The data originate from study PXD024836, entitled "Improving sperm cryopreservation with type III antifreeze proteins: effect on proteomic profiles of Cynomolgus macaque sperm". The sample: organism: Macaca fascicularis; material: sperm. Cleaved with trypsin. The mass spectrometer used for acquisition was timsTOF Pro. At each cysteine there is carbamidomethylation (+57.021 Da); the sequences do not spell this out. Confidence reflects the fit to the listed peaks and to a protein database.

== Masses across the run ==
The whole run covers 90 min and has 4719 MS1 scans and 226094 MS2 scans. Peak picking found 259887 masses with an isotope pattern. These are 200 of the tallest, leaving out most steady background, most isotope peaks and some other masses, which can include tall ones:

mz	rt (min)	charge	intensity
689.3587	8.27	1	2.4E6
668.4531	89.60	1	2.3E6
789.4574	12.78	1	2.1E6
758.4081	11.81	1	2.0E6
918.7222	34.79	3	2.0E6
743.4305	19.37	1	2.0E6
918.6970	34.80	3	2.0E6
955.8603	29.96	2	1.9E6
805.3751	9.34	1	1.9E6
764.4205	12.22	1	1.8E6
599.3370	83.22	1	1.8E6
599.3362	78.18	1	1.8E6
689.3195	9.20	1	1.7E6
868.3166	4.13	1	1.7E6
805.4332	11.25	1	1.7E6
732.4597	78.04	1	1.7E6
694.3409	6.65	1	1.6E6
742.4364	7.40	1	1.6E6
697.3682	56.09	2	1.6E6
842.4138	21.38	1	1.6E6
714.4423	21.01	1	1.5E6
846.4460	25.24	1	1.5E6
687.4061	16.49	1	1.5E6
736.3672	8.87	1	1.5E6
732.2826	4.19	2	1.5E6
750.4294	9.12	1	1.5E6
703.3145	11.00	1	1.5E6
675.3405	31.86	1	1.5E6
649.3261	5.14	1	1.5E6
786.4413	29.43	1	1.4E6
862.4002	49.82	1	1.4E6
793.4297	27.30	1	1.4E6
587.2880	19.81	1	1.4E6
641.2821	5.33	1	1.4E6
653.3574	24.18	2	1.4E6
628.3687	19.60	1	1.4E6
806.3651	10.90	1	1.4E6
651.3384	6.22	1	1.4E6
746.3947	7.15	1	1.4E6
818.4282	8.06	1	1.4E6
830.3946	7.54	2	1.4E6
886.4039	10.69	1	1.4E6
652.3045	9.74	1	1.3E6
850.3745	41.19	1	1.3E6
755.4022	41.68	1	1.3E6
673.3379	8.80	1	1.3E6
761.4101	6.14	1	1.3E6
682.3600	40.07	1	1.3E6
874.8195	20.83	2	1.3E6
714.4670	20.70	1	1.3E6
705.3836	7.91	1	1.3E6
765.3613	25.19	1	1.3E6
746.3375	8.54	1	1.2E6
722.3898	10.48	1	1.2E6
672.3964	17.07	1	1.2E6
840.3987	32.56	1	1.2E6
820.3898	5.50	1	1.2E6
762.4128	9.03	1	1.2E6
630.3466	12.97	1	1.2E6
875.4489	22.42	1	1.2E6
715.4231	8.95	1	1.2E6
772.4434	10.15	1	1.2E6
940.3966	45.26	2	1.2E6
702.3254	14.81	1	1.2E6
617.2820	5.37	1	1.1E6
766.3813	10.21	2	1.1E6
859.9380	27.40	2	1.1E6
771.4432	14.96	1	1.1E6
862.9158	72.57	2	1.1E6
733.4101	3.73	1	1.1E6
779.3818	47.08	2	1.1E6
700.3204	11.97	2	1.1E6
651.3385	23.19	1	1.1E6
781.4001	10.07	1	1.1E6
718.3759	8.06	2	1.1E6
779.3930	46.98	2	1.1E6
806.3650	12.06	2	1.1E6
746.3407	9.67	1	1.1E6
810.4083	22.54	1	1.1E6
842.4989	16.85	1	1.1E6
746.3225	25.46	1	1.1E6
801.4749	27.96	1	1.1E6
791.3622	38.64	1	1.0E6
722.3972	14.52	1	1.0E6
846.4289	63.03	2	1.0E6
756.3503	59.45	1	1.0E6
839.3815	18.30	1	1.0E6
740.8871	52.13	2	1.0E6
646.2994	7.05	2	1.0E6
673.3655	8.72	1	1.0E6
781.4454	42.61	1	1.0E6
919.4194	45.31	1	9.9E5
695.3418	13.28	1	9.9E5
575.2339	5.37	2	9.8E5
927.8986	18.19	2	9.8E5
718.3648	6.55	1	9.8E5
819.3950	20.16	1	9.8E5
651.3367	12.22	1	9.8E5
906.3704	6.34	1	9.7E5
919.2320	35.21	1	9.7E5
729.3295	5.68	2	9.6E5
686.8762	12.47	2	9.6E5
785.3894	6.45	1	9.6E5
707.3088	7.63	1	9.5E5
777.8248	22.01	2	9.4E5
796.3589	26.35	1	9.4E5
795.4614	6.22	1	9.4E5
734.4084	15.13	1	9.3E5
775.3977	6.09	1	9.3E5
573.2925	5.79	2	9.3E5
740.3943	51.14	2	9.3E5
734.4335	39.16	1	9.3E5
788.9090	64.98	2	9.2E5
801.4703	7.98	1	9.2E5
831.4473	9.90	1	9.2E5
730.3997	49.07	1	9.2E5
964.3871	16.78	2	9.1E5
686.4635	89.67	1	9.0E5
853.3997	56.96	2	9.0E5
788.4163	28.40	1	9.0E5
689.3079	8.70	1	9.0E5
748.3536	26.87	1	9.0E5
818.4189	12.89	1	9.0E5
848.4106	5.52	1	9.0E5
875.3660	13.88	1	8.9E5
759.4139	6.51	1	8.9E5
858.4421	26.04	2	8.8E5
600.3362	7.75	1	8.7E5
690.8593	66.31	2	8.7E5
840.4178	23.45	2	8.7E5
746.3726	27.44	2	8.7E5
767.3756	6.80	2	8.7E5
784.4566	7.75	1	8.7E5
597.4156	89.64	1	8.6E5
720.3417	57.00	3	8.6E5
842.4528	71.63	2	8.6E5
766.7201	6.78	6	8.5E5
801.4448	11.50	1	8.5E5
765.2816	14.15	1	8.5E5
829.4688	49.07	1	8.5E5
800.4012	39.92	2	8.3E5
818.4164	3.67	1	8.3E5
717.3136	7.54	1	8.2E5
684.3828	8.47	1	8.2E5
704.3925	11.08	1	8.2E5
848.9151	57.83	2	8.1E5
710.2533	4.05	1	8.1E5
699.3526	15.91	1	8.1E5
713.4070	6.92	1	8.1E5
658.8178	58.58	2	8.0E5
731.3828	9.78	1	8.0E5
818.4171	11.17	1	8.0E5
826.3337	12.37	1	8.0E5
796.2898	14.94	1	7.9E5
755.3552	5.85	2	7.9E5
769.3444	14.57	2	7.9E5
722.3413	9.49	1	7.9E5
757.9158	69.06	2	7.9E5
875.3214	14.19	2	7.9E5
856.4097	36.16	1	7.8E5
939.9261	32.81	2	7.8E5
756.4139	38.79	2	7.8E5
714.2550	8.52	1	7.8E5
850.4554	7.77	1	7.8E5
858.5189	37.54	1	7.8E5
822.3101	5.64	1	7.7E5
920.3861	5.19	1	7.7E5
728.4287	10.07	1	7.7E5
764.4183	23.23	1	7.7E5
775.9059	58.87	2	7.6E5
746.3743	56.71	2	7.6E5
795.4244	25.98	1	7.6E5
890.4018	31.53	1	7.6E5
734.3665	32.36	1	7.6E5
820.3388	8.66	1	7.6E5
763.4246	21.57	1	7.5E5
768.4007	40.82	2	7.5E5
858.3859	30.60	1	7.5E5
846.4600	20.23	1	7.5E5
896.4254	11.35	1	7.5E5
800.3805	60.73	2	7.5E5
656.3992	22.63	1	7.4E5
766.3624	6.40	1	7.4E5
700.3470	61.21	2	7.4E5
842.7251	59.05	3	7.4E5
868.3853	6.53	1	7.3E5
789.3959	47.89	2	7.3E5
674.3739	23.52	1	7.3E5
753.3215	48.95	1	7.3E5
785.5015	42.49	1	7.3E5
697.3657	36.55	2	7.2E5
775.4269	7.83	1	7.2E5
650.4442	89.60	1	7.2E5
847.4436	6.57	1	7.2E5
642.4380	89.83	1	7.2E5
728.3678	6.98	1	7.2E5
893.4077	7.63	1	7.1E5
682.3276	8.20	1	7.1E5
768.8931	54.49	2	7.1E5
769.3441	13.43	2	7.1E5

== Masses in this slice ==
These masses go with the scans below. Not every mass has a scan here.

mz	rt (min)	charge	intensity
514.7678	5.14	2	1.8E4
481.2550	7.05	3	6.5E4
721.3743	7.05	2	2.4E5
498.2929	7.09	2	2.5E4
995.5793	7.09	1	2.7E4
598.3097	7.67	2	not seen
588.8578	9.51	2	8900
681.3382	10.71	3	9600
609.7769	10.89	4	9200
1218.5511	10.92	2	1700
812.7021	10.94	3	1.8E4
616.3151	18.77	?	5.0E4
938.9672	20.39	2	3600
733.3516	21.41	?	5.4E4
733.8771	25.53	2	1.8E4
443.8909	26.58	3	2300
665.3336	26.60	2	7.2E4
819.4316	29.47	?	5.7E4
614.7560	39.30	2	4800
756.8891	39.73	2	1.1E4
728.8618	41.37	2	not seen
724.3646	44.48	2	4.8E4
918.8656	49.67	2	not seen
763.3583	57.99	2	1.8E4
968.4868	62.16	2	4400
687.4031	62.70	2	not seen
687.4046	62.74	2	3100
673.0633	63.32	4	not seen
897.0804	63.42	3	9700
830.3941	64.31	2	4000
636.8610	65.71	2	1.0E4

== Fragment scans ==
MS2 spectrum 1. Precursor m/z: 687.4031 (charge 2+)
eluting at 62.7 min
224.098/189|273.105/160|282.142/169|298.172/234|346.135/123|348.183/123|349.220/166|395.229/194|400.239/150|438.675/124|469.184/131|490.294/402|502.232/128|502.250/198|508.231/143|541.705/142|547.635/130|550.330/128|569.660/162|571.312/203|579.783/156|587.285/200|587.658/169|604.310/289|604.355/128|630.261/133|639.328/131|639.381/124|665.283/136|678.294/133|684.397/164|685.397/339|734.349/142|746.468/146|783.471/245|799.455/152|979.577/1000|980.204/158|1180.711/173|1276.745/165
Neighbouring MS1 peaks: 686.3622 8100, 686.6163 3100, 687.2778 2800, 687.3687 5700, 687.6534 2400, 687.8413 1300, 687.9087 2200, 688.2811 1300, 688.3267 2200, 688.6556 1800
Leading candidate: PPSLPVVIGPLER (0.99)
Assignments:
y9 979.577
y9++ 490.294
y7 783.471
PSL internal 298.172
y5 571.312
b4 395.229
b3 282.142
y12 1276.745
y6 684.397

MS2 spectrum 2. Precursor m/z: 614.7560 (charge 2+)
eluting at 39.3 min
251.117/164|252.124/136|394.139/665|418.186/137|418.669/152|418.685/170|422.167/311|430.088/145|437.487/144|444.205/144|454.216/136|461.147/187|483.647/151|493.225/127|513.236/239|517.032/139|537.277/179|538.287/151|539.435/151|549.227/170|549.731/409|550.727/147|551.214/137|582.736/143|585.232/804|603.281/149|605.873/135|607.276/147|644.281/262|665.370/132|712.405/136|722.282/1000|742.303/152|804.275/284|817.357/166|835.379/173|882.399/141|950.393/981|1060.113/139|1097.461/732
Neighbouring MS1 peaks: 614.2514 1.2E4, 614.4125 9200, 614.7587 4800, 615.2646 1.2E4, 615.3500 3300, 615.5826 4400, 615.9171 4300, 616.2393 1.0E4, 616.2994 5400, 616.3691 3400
Leading candidate: MFDLHYCDK (0.99)
Assignments:
y5 722.282
y7 950.393
y4 585.232
y8 1097.461
b3 394.139
y3 422.167
b5 644.281
y6 835.379
y8++ 549.227
y6-H2O 817.357
a2 251.117
y6++ 418.186

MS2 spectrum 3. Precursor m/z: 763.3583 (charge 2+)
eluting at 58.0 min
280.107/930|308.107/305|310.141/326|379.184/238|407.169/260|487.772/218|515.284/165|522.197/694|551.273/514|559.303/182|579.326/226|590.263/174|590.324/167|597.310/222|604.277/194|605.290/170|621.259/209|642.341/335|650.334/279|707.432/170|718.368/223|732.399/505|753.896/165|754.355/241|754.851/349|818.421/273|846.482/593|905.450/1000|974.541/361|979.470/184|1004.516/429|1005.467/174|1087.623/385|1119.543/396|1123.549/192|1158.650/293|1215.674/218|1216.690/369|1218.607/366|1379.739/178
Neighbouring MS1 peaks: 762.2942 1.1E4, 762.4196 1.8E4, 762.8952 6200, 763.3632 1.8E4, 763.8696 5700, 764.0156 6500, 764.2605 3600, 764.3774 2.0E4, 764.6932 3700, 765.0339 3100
Leading candidate: CFVDVSTLNVEDK (0.90)
Assignments:
y8 905.450
a2 280.107
b4 522.197
y10-H2O++ 551.273
y9 1004.516
y10 1119.543
y11 1218.607
precursor-NH3++ 754.851
b2 308.107
y7 818.421
b3 407.169
precursor-H2O++ 754.355
b5 621.259

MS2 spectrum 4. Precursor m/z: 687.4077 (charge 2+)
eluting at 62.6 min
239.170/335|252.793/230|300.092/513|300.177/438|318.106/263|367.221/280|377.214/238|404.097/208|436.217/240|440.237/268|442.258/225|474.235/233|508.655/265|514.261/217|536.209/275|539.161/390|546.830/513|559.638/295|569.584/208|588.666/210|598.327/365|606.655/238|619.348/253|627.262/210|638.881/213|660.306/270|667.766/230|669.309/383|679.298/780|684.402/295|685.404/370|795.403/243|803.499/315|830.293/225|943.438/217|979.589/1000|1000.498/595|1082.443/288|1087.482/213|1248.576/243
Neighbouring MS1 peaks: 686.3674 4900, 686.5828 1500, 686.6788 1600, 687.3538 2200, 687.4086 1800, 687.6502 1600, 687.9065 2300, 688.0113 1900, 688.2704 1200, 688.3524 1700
Leading candidate: PPSLPVVIGPLER (0.55); alternatively something else (0.45)
Assignments:
y9 979.589
b8 803.499
y6 684.402
b4-H2O 377.214
y12++ 638.881

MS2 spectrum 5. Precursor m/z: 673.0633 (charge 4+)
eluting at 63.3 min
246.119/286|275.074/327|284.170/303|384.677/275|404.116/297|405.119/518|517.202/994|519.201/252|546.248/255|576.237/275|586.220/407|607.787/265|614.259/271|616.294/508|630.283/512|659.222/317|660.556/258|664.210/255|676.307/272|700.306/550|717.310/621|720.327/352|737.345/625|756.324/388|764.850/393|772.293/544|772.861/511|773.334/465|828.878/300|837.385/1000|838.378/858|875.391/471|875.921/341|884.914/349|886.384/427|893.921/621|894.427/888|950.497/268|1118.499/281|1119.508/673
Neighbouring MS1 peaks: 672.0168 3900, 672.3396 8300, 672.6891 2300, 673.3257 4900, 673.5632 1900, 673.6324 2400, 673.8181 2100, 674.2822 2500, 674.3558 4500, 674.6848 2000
Leading candidate: CNELLSWLEANQLAEKDEFDHK (0.99)
Assignments:
y14++ 837.385
b4 517.202
y15++ isotope 894.427
y12++ 737.345
b6 717.310
y15++ 893.921
b5 630.283
y13++ 772.861
y10++ 616.294
y15-H2O++ 884.914
b2 275.074
y2 284.170
y14-NH3++ 828.878
b3 404.116
y9 1118.499
y10-NH3++ 607.787

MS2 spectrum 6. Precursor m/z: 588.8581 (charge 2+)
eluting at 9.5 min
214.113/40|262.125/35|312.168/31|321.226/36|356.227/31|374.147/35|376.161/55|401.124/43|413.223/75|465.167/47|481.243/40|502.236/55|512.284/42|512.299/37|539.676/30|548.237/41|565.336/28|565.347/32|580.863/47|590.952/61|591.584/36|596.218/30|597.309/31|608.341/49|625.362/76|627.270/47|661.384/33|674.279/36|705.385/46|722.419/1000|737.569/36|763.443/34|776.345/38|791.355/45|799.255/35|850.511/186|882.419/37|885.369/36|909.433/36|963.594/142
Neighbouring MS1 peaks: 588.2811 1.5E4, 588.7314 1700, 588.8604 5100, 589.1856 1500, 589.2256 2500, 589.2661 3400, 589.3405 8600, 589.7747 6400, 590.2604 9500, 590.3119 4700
Leading candidate: VNIKPLVTHR (0.99)
Assignments:
y6 722.419
y7 850.511
y8 963.594
y5 625.362
y3 413.223
y5-NH3 608.341
y4 512.284
b2 214.113

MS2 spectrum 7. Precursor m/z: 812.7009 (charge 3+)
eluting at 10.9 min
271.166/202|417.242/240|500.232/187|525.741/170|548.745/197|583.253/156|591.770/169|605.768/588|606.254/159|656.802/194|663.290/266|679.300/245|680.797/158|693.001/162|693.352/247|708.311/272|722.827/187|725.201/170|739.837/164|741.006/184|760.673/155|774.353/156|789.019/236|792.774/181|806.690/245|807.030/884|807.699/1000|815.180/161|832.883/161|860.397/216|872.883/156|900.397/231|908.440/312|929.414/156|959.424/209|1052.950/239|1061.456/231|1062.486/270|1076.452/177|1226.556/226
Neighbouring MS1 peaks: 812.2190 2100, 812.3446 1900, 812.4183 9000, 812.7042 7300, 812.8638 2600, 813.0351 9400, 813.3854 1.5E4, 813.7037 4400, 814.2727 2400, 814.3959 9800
Leading candidate: ASGVGQHHNAHNFGNQSFEELR (0.90)
Assignments:
precursor-NH3+++ 807.030
b12++ 605.768
y7 908.440
y9-NH3 1062.486
y5 693.352
b13++ 679.300
precursor-H2O+++ 806.690
y3 417.242
y18-NH3++ 1052.950
y21+++ 789.019
y15++ 900.397
y18++ 1061.456
y10 1226.556
b10 959.424
b11++ 548.745
b6 500.232
y19+++ 741.006
b8 774.353

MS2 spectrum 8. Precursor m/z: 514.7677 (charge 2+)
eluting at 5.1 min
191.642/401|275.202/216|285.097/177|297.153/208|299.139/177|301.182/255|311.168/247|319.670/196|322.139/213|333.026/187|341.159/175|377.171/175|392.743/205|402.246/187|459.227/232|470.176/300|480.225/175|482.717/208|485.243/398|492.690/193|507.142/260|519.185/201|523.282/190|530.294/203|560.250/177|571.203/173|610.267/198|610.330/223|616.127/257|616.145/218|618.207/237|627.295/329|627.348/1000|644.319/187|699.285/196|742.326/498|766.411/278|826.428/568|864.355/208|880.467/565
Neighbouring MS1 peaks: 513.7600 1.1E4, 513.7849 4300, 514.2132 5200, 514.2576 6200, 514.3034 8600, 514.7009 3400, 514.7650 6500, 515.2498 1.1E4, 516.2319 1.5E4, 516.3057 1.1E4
Leading candidate: no peptide assigned

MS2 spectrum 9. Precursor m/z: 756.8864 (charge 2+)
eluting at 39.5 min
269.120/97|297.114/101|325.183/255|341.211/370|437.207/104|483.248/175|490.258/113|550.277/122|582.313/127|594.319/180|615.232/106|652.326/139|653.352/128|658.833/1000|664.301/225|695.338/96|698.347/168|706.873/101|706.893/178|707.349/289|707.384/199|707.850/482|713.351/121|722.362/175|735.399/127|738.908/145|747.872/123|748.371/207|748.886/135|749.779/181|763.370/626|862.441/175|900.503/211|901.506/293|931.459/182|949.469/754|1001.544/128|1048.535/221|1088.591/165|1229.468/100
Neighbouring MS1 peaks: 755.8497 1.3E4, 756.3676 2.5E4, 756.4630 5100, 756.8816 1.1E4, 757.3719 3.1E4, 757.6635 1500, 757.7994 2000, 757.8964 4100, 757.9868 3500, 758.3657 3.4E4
Leading candidate: VPT(-h2o)ANVSVVDLTCR (0.85); alternatively something else (0.15)
Assignments:
y12++ 658.833
y8 949.469
y6 763.370
y13++ isotope 707.850
y13++ 707.349
y5 664.301
y9 1048.535
precursor-NH3++ 748.371
y8-H2O 931.459
y7 862.441
y13-H2O++ 698.347
T(-h2o)AN internal 269.120

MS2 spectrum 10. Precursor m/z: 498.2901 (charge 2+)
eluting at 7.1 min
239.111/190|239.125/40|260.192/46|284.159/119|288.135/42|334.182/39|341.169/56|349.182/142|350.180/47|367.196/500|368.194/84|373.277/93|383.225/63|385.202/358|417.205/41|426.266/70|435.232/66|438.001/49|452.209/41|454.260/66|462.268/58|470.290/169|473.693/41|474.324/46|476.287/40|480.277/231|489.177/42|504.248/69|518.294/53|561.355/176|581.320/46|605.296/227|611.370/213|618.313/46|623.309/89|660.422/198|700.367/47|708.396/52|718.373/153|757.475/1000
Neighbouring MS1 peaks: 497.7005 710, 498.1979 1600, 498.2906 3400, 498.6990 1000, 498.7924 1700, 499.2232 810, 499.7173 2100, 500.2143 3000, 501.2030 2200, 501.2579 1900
Leading candidate: THPVSTIIK (0.99)
Assignments:
y7 757.475
PVST internal 385.202
b6-H2O 605.296
PVSTII internal 611.370
y6 660.422
b2 239.111
y5 561.355
PVS internal 284.159
y3 373.277
b6 623.309
b5-H2O 504.248
b4 435.232
y4 474.324
y2 260.192
HPV internal 334.182

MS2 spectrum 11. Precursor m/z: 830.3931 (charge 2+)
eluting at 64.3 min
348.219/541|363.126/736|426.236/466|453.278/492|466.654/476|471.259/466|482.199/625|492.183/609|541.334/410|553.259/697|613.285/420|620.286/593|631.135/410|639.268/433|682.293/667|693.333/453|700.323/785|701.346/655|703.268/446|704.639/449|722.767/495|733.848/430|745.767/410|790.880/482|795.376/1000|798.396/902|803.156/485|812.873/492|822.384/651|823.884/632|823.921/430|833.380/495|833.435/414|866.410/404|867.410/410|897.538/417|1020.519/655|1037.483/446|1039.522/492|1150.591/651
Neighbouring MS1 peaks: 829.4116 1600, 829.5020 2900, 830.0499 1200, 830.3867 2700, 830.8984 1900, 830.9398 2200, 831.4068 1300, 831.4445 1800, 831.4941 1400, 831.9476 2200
Leading candidate: M(ox)QSFLELLEYENK (0.60); alternatively something else (0.40)
Assignments:
y6 795.376
precursor-CH4SO++ 798.396
y4 553.259
y5 682.293
y9 1150.591
b4-H2O 492.183

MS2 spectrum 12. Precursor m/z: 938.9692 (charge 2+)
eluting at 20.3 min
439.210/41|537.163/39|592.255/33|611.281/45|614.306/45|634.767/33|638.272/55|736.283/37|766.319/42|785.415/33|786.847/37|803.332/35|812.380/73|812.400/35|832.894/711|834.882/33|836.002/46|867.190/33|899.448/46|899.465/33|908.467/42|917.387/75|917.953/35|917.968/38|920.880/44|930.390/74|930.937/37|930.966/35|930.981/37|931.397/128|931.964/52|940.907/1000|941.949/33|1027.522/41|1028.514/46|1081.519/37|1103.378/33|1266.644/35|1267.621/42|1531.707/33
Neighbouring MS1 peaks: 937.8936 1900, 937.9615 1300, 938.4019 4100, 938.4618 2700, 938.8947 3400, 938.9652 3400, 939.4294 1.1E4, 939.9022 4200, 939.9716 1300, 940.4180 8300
Leading candidate: VIPEDGPAAQNPENVK(carb)R (0.40); alternatively something else (0.60)
Assignments:
y15++ 832.894
y8 1027.522
y9-NH3 1081.519
y11 1266.644
y6 785.415
y7 899.465
b15 1531.707

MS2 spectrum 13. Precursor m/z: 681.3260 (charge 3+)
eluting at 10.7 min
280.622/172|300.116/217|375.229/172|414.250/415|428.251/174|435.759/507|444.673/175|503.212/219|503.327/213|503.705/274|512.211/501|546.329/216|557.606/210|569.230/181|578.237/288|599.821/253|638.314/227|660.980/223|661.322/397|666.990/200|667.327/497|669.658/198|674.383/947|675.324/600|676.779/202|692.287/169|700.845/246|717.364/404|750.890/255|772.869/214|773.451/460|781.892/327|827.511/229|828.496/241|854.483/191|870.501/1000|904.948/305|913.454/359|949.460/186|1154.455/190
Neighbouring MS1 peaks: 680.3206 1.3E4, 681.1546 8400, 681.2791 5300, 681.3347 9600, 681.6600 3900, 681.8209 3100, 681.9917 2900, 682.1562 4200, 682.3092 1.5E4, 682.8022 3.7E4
Leading candidate: ESTYQGHHTMPVQK(carb)SLR (0.40); alternatively something else (0.60)
Assignments:
y7 870.501
y5 674.383
precursor-H2O+++ 675.324
y7++ 435.759
b9-H2O++ 512.211
y6 773.451
y12++ 717.364
y15++ 913.454
y16+++ 638.314
b3-H2O 300.116
y4 546.329
b10-H2O 1154.455
y3 375.229

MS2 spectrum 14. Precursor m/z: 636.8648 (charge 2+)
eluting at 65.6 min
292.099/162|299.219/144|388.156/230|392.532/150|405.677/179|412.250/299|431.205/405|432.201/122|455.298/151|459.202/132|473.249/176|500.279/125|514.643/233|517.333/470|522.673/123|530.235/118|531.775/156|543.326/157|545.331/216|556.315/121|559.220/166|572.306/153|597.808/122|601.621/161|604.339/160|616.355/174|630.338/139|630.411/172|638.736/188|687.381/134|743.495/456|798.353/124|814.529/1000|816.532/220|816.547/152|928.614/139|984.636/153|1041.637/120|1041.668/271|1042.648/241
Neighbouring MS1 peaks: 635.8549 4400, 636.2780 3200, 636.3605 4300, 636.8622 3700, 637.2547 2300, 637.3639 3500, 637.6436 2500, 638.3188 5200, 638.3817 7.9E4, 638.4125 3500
Leading candidate: ACGGIALILSGLK (0.99)
Assignments:
y8 814.529
y5 517.333
y7 743.495
a5 431.205
y11 1041.668
y6 630.411
y10 984.636
y9-H2O++ 455.298
b5 459.202
b6 530.235

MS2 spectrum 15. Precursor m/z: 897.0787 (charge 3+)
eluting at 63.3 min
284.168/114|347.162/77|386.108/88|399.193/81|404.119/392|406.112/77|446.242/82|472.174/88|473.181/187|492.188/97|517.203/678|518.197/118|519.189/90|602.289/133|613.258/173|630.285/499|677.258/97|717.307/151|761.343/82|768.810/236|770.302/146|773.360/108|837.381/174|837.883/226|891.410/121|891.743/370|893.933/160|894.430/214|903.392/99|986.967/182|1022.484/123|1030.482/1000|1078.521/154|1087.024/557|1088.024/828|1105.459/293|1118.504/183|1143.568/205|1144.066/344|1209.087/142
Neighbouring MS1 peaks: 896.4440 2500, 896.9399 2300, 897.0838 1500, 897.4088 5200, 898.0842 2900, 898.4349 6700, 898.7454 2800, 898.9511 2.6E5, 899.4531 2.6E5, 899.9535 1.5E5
The same neutral mass as scan 5, in a different charge state and at about the same time. Recurring here: scan 5's b3, b4, b5, b6, y2, y9, y14++ and y15++.
Leading candidate: CNELLSWLEANQLAEKDEFDHK (0.90)
Assignments:
y17++ 1030.482
b4 517.203
y18++ 1087.024
b5 630.285
b3 404.119
precursor-NH3+++ isotope 891.743
y19++ isotope 1144.066
y14++ isotope 837.883
y15++ isotope 894.430
y19++ 1143.568
y9 1118.504
y16++ 986.967
y14++ 837.381
b5-NH3 613.258
y15++ 893.933
y18-NH3++ 1078.521
b6 717.307
a5 602.289
precursor-NH3+++ 891.410
y2 284.168
b7 903.392
b3-H2O 386.108
y3 399.193

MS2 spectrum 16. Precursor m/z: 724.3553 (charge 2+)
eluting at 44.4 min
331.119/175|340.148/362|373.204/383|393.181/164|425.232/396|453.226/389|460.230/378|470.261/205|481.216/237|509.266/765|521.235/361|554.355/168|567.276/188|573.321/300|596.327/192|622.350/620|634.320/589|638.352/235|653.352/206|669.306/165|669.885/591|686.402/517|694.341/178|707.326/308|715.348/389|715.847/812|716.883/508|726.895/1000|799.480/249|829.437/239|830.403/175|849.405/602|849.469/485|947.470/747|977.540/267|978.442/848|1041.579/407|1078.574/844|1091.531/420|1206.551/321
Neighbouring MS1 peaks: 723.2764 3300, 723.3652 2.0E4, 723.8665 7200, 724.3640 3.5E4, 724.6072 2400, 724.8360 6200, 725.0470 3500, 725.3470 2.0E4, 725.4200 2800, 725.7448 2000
Leading candidate: QLDLESQLQDMK (0.99)
Assignments:
y8 978.442
precursor-NH3++ 715.847
y7 849.405
y5 634.320
y9 1091.531
b4-NH3 453.226
precursor-H2O++ 715.348
b3-NH3 340.148
y4 521.235
y10 1206.551
y8-NH3++ 481.216
b4 470.261
b6-NH3 669.306
y3 393.181

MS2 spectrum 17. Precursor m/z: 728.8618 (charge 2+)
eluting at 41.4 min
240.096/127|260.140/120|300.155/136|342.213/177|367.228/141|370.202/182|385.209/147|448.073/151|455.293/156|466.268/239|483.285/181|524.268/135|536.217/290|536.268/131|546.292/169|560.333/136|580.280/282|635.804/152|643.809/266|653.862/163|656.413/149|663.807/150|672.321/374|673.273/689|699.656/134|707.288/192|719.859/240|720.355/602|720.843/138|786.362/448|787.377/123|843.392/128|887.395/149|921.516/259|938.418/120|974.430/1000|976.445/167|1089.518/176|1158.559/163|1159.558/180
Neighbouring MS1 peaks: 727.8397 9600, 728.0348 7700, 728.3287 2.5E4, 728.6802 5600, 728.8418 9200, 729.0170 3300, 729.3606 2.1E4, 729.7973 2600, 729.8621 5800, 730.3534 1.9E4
Leading candidate: LGQALSTLHSCNR (0.99)
Assignments:
y8 974.430
y5 673.273
precursor-NH3++ 720.355
y6 786.362
y12++ 672.321
y4 536.217
y11++ 643.809
b9 921.516
precursor-H2O++ 719.859
b5-NH3 466.268
b4 370.202
b5 483.285
y10 isotope 1159.558
y10 1158.559
a5 455.293
y12-NH3++ 663.807
y7 887.395

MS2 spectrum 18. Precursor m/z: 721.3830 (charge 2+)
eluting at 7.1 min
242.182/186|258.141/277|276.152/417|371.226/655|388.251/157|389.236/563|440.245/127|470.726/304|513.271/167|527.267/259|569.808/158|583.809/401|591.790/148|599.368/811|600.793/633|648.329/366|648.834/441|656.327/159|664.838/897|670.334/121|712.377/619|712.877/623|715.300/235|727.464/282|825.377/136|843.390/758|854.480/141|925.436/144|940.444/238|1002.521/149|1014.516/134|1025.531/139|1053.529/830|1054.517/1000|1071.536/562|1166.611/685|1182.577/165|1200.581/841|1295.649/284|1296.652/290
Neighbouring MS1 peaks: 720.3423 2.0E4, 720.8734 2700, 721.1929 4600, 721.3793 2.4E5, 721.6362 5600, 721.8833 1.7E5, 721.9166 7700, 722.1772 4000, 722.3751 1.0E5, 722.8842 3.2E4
Leading candidate: EKYDGHLPIEIK (0.95)
Assignments:
b9 1053.529
y5 599.368
b7 843.390
y10-H2O 1166.611
y3-H2O 371.226
precursor-NH3++ 712.877
precursor-H2O++ 712.377
y3 389.236
b11++ isotope 648.834
y10-H2O++ 583.809
b11++ 648.329
b8++ 470.726
b11 isotope 1296.652
b11 1295.649
b2 258.141
b9++ 527.267
b8 940.444
y2-H2O 242.182
b10 1182.577
b10++ 591.790
a9 1025.531
b7-H2O 825.377

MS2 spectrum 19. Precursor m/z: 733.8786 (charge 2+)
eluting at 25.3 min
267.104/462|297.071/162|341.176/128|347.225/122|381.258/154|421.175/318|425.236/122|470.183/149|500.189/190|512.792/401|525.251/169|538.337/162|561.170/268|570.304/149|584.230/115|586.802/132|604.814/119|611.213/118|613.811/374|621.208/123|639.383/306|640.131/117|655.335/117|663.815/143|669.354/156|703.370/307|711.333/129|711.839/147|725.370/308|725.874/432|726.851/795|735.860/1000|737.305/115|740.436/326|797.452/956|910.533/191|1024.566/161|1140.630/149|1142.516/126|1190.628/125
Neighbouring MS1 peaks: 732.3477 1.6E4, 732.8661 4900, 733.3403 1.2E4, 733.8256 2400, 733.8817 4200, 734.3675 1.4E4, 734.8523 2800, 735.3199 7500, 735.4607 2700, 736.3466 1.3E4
Leading candidate: PLASQGSLRNHMR (0.25); alternatively EHTAYYIKALSK(carb) (0.10); alternatively something else (0.65)
Assignments for the first candidate:
precursor-NH3++ isotope 725.874
precursor-NH3++ 725.370
b10 1024.566

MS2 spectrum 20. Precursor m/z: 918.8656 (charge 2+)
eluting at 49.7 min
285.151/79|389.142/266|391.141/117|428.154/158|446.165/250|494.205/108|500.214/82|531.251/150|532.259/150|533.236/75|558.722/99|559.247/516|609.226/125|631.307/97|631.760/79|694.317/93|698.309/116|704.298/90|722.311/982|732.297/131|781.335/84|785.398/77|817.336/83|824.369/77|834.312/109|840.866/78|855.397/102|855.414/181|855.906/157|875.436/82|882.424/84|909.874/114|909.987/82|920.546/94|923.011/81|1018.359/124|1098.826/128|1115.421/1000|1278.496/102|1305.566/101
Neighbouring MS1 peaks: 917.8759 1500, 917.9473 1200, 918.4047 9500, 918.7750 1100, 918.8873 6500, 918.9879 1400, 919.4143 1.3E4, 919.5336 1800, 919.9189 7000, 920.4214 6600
Leading candidate: GLCDLYPCCLCDYK (0.90)
Assignments:
y8 1115.421
b6 722.311
b5 559.247
LCD internal 389.142
b4 446.165
b4-H2O 428.154
a5 531.251
y7 1018.359
y5 698.309
a6 694.317
b6-H2O 704.298

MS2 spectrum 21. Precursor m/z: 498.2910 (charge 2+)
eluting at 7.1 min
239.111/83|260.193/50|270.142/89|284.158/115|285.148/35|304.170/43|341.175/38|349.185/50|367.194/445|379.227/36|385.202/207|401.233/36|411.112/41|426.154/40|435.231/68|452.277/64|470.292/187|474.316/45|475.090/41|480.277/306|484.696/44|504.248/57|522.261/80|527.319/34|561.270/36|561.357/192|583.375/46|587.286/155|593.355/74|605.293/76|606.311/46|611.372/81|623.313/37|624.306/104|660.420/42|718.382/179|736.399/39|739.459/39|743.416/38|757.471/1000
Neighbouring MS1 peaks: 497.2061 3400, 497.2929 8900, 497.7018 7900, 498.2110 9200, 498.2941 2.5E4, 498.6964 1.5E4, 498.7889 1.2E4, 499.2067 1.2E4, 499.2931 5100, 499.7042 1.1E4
Same precursor as scan 10 and at about the same time. Shared peaks include scan 10's b2, b4, b6, y2, y4, y5, y6 and y7.
Leading candidate: THPVSTIIK (0.99)
Assignments:
y7 757.471
PVST internal 385.202
y5 561.357
b7-H2O 718.382
PVS internal 284.158
b2 239.111
PVSTII internal 611.372
b5 522.261
b6-H2O 605.293
b4 435.231
b5-H2O 504.248
y2 260.193
y4 474.316
y6 660.420
b7 736.399
y7-H2O 739.459
b6 623.313
VSTI internal 401.233

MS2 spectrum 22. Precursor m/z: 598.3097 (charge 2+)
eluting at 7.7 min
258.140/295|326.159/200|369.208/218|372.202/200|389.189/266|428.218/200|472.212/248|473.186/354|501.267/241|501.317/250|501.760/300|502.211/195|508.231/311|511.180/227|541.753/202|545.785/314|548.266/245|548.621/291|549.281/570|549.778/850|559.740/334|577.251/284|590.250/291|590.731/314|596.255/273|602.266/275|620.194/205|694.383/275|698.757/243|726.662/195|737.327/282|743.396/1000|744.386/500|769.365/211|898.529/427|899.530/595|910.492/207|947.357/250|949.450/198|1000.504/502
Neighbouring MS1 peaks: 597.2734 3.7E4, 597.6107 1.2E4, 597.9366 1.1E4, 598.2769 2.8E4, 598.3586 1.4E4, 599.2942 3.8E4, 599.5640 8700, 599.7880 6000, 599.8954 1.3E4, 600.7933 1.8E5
Leading candidate: CHPISAALAQK (0.60); alternatively something else (0.40)
Assignments:
y9 898.529
b4 508.231
y2-NH3 258.140
b5-H2O 577.251
b7 737.327

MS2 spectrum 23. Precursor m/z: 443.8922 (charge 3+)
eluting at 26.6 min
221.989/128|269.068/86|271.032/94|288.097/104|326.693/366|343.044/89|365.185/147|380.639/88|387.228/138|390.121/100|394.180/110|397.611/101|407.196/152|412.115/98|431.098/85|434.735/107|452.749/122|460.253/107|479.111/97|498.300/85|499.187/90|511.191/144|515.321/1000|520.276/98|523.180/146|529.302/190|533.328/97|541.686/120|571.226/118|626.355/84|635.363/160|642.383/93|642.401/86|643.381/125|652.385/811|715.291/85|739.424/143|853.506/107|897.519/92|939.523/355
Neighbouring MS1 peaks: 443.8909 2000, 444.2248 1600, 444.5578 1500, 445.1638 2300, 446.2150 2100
Leading candidate: MQMSSLHNIIR (0.90)
Assignments:
y4 515.321
y5 652.385
y5++ 326.693
y8 939.523
y5-NH3 635.363
y4-NH3 498.300

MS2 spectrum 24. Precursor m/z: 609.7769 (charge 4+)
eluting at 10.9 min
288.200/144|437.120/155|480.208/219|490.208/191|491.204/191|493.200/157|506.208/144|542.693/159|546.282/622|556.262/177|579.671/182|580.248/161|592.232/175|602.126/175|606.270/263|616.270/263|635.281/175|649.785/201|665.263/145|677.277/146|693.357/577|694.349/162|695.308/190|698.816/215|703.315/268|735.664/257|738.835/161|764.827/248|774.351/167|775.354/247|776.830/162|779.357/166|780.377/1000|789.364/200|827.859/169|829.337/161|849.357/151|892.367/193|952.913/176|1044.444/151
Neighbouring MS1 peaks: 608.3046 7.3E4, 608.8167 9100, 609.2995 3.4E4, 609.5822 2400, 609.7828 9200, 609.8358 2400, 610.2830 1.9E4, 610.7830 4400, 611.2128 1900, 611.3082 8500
Leading candidate: ASGVGQHHNAHNFGNQSFEELR (0.60); alternatively something else (0.40)
Assignments:
y6 780.377
y4 546.282
y5 693.357
b15++ 764.827
b14-H2O++ 698.816
b8 774.351
y2 288.200

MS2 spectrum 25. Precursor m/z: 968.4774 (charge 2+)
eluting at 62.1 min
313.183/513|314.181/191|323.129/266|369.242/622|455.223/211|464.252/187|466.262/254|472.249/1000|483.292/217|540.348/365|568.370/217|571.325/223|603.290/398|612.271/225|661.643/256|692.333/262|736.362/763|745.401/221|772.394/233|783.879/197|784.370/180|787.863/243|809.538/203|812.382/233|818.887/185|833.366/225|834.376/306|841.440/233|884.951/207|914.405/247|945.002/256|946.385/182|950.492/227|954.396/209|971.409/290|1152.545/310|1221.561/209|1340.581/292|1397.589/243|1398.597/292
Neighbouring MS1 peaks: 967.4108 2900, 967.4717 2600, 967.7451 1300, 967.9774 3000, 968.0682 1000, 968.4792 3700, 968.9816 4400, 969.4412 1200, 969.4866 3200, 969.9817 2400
Leading candidate: AIQILGGMGYVTEMPAER (0.80); alternatively something else (0.20)
Assignments:
y4 472.249
b3 313.183
y5 603.290
y10 1152.545
y12 1340.581
y13 isotope 1398.597
y13 1397.589
y15++ 812.382
b9 841.440
y7 833.366
y4-NH3 455.223

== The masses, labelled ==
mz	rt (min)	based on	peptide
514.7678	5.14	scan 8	unlabelled
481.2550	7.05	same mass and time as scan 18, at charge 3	EKYDGHLPIEIK
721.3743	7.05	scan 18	EKYDGHLPIEIK
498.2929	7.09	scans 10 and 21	THPVSTIIK
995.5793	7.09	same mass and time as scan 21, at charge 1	THPVSTIIK
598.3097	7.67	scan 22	CHPISAALAQK (uncertain)
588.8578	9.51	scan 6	VNIKPLVTHR
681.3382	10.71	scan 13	ESTYQGHHTMPVQK(carb)SLR (only a guess)
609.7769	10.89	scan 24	ASGVGQHHNAHNFGNQSFEELR (uncertain)
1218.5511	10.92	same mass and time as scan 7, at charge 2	ASGVGQHHNAHNFGNQSFEELR
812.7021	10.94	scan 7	ASGVGQHHNAHNFGNQSFEELR
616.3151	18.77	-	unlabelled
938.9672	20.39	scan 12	VIPEDGPAAQNPENVK(carb)R (only a guess)
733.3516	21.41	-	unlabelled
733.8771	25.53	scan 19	PLASQGSLRNHMR (only a guess)
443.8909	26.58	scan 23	MQMSSLHNIIR
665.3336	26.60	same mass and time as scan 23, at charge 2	MQMSSLHNIIR
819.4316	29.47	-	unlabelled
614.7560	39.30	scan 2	MFDLHYCDK
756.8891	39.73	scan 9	VPT(-h2o)ANVSVVDLTCR
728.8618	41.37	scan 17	LGQALSTLHSCNR
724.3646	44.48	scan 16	QLDLESQLQDMK
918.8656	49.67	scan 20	GLCDLYPCCLCDYK
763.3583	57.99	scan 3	CFVDVSTLNVEDK
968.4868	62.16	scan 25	AIQILGGMGYVTEMPAER (uncertain)
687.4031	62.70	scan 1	PPSLPVVIGPLER
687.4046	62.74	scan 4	PPSLPVVIGPLER (uncertain)
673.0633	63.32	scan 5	CNELLSWLEANQLAEKDEFDHK
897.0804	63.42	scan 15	CNELLSWLEANQLAEKDEFDHK
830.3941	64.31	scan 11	M(ox)QSFLELLEYENK (uncertain)
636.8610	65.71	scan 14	ACGGIALILSGLK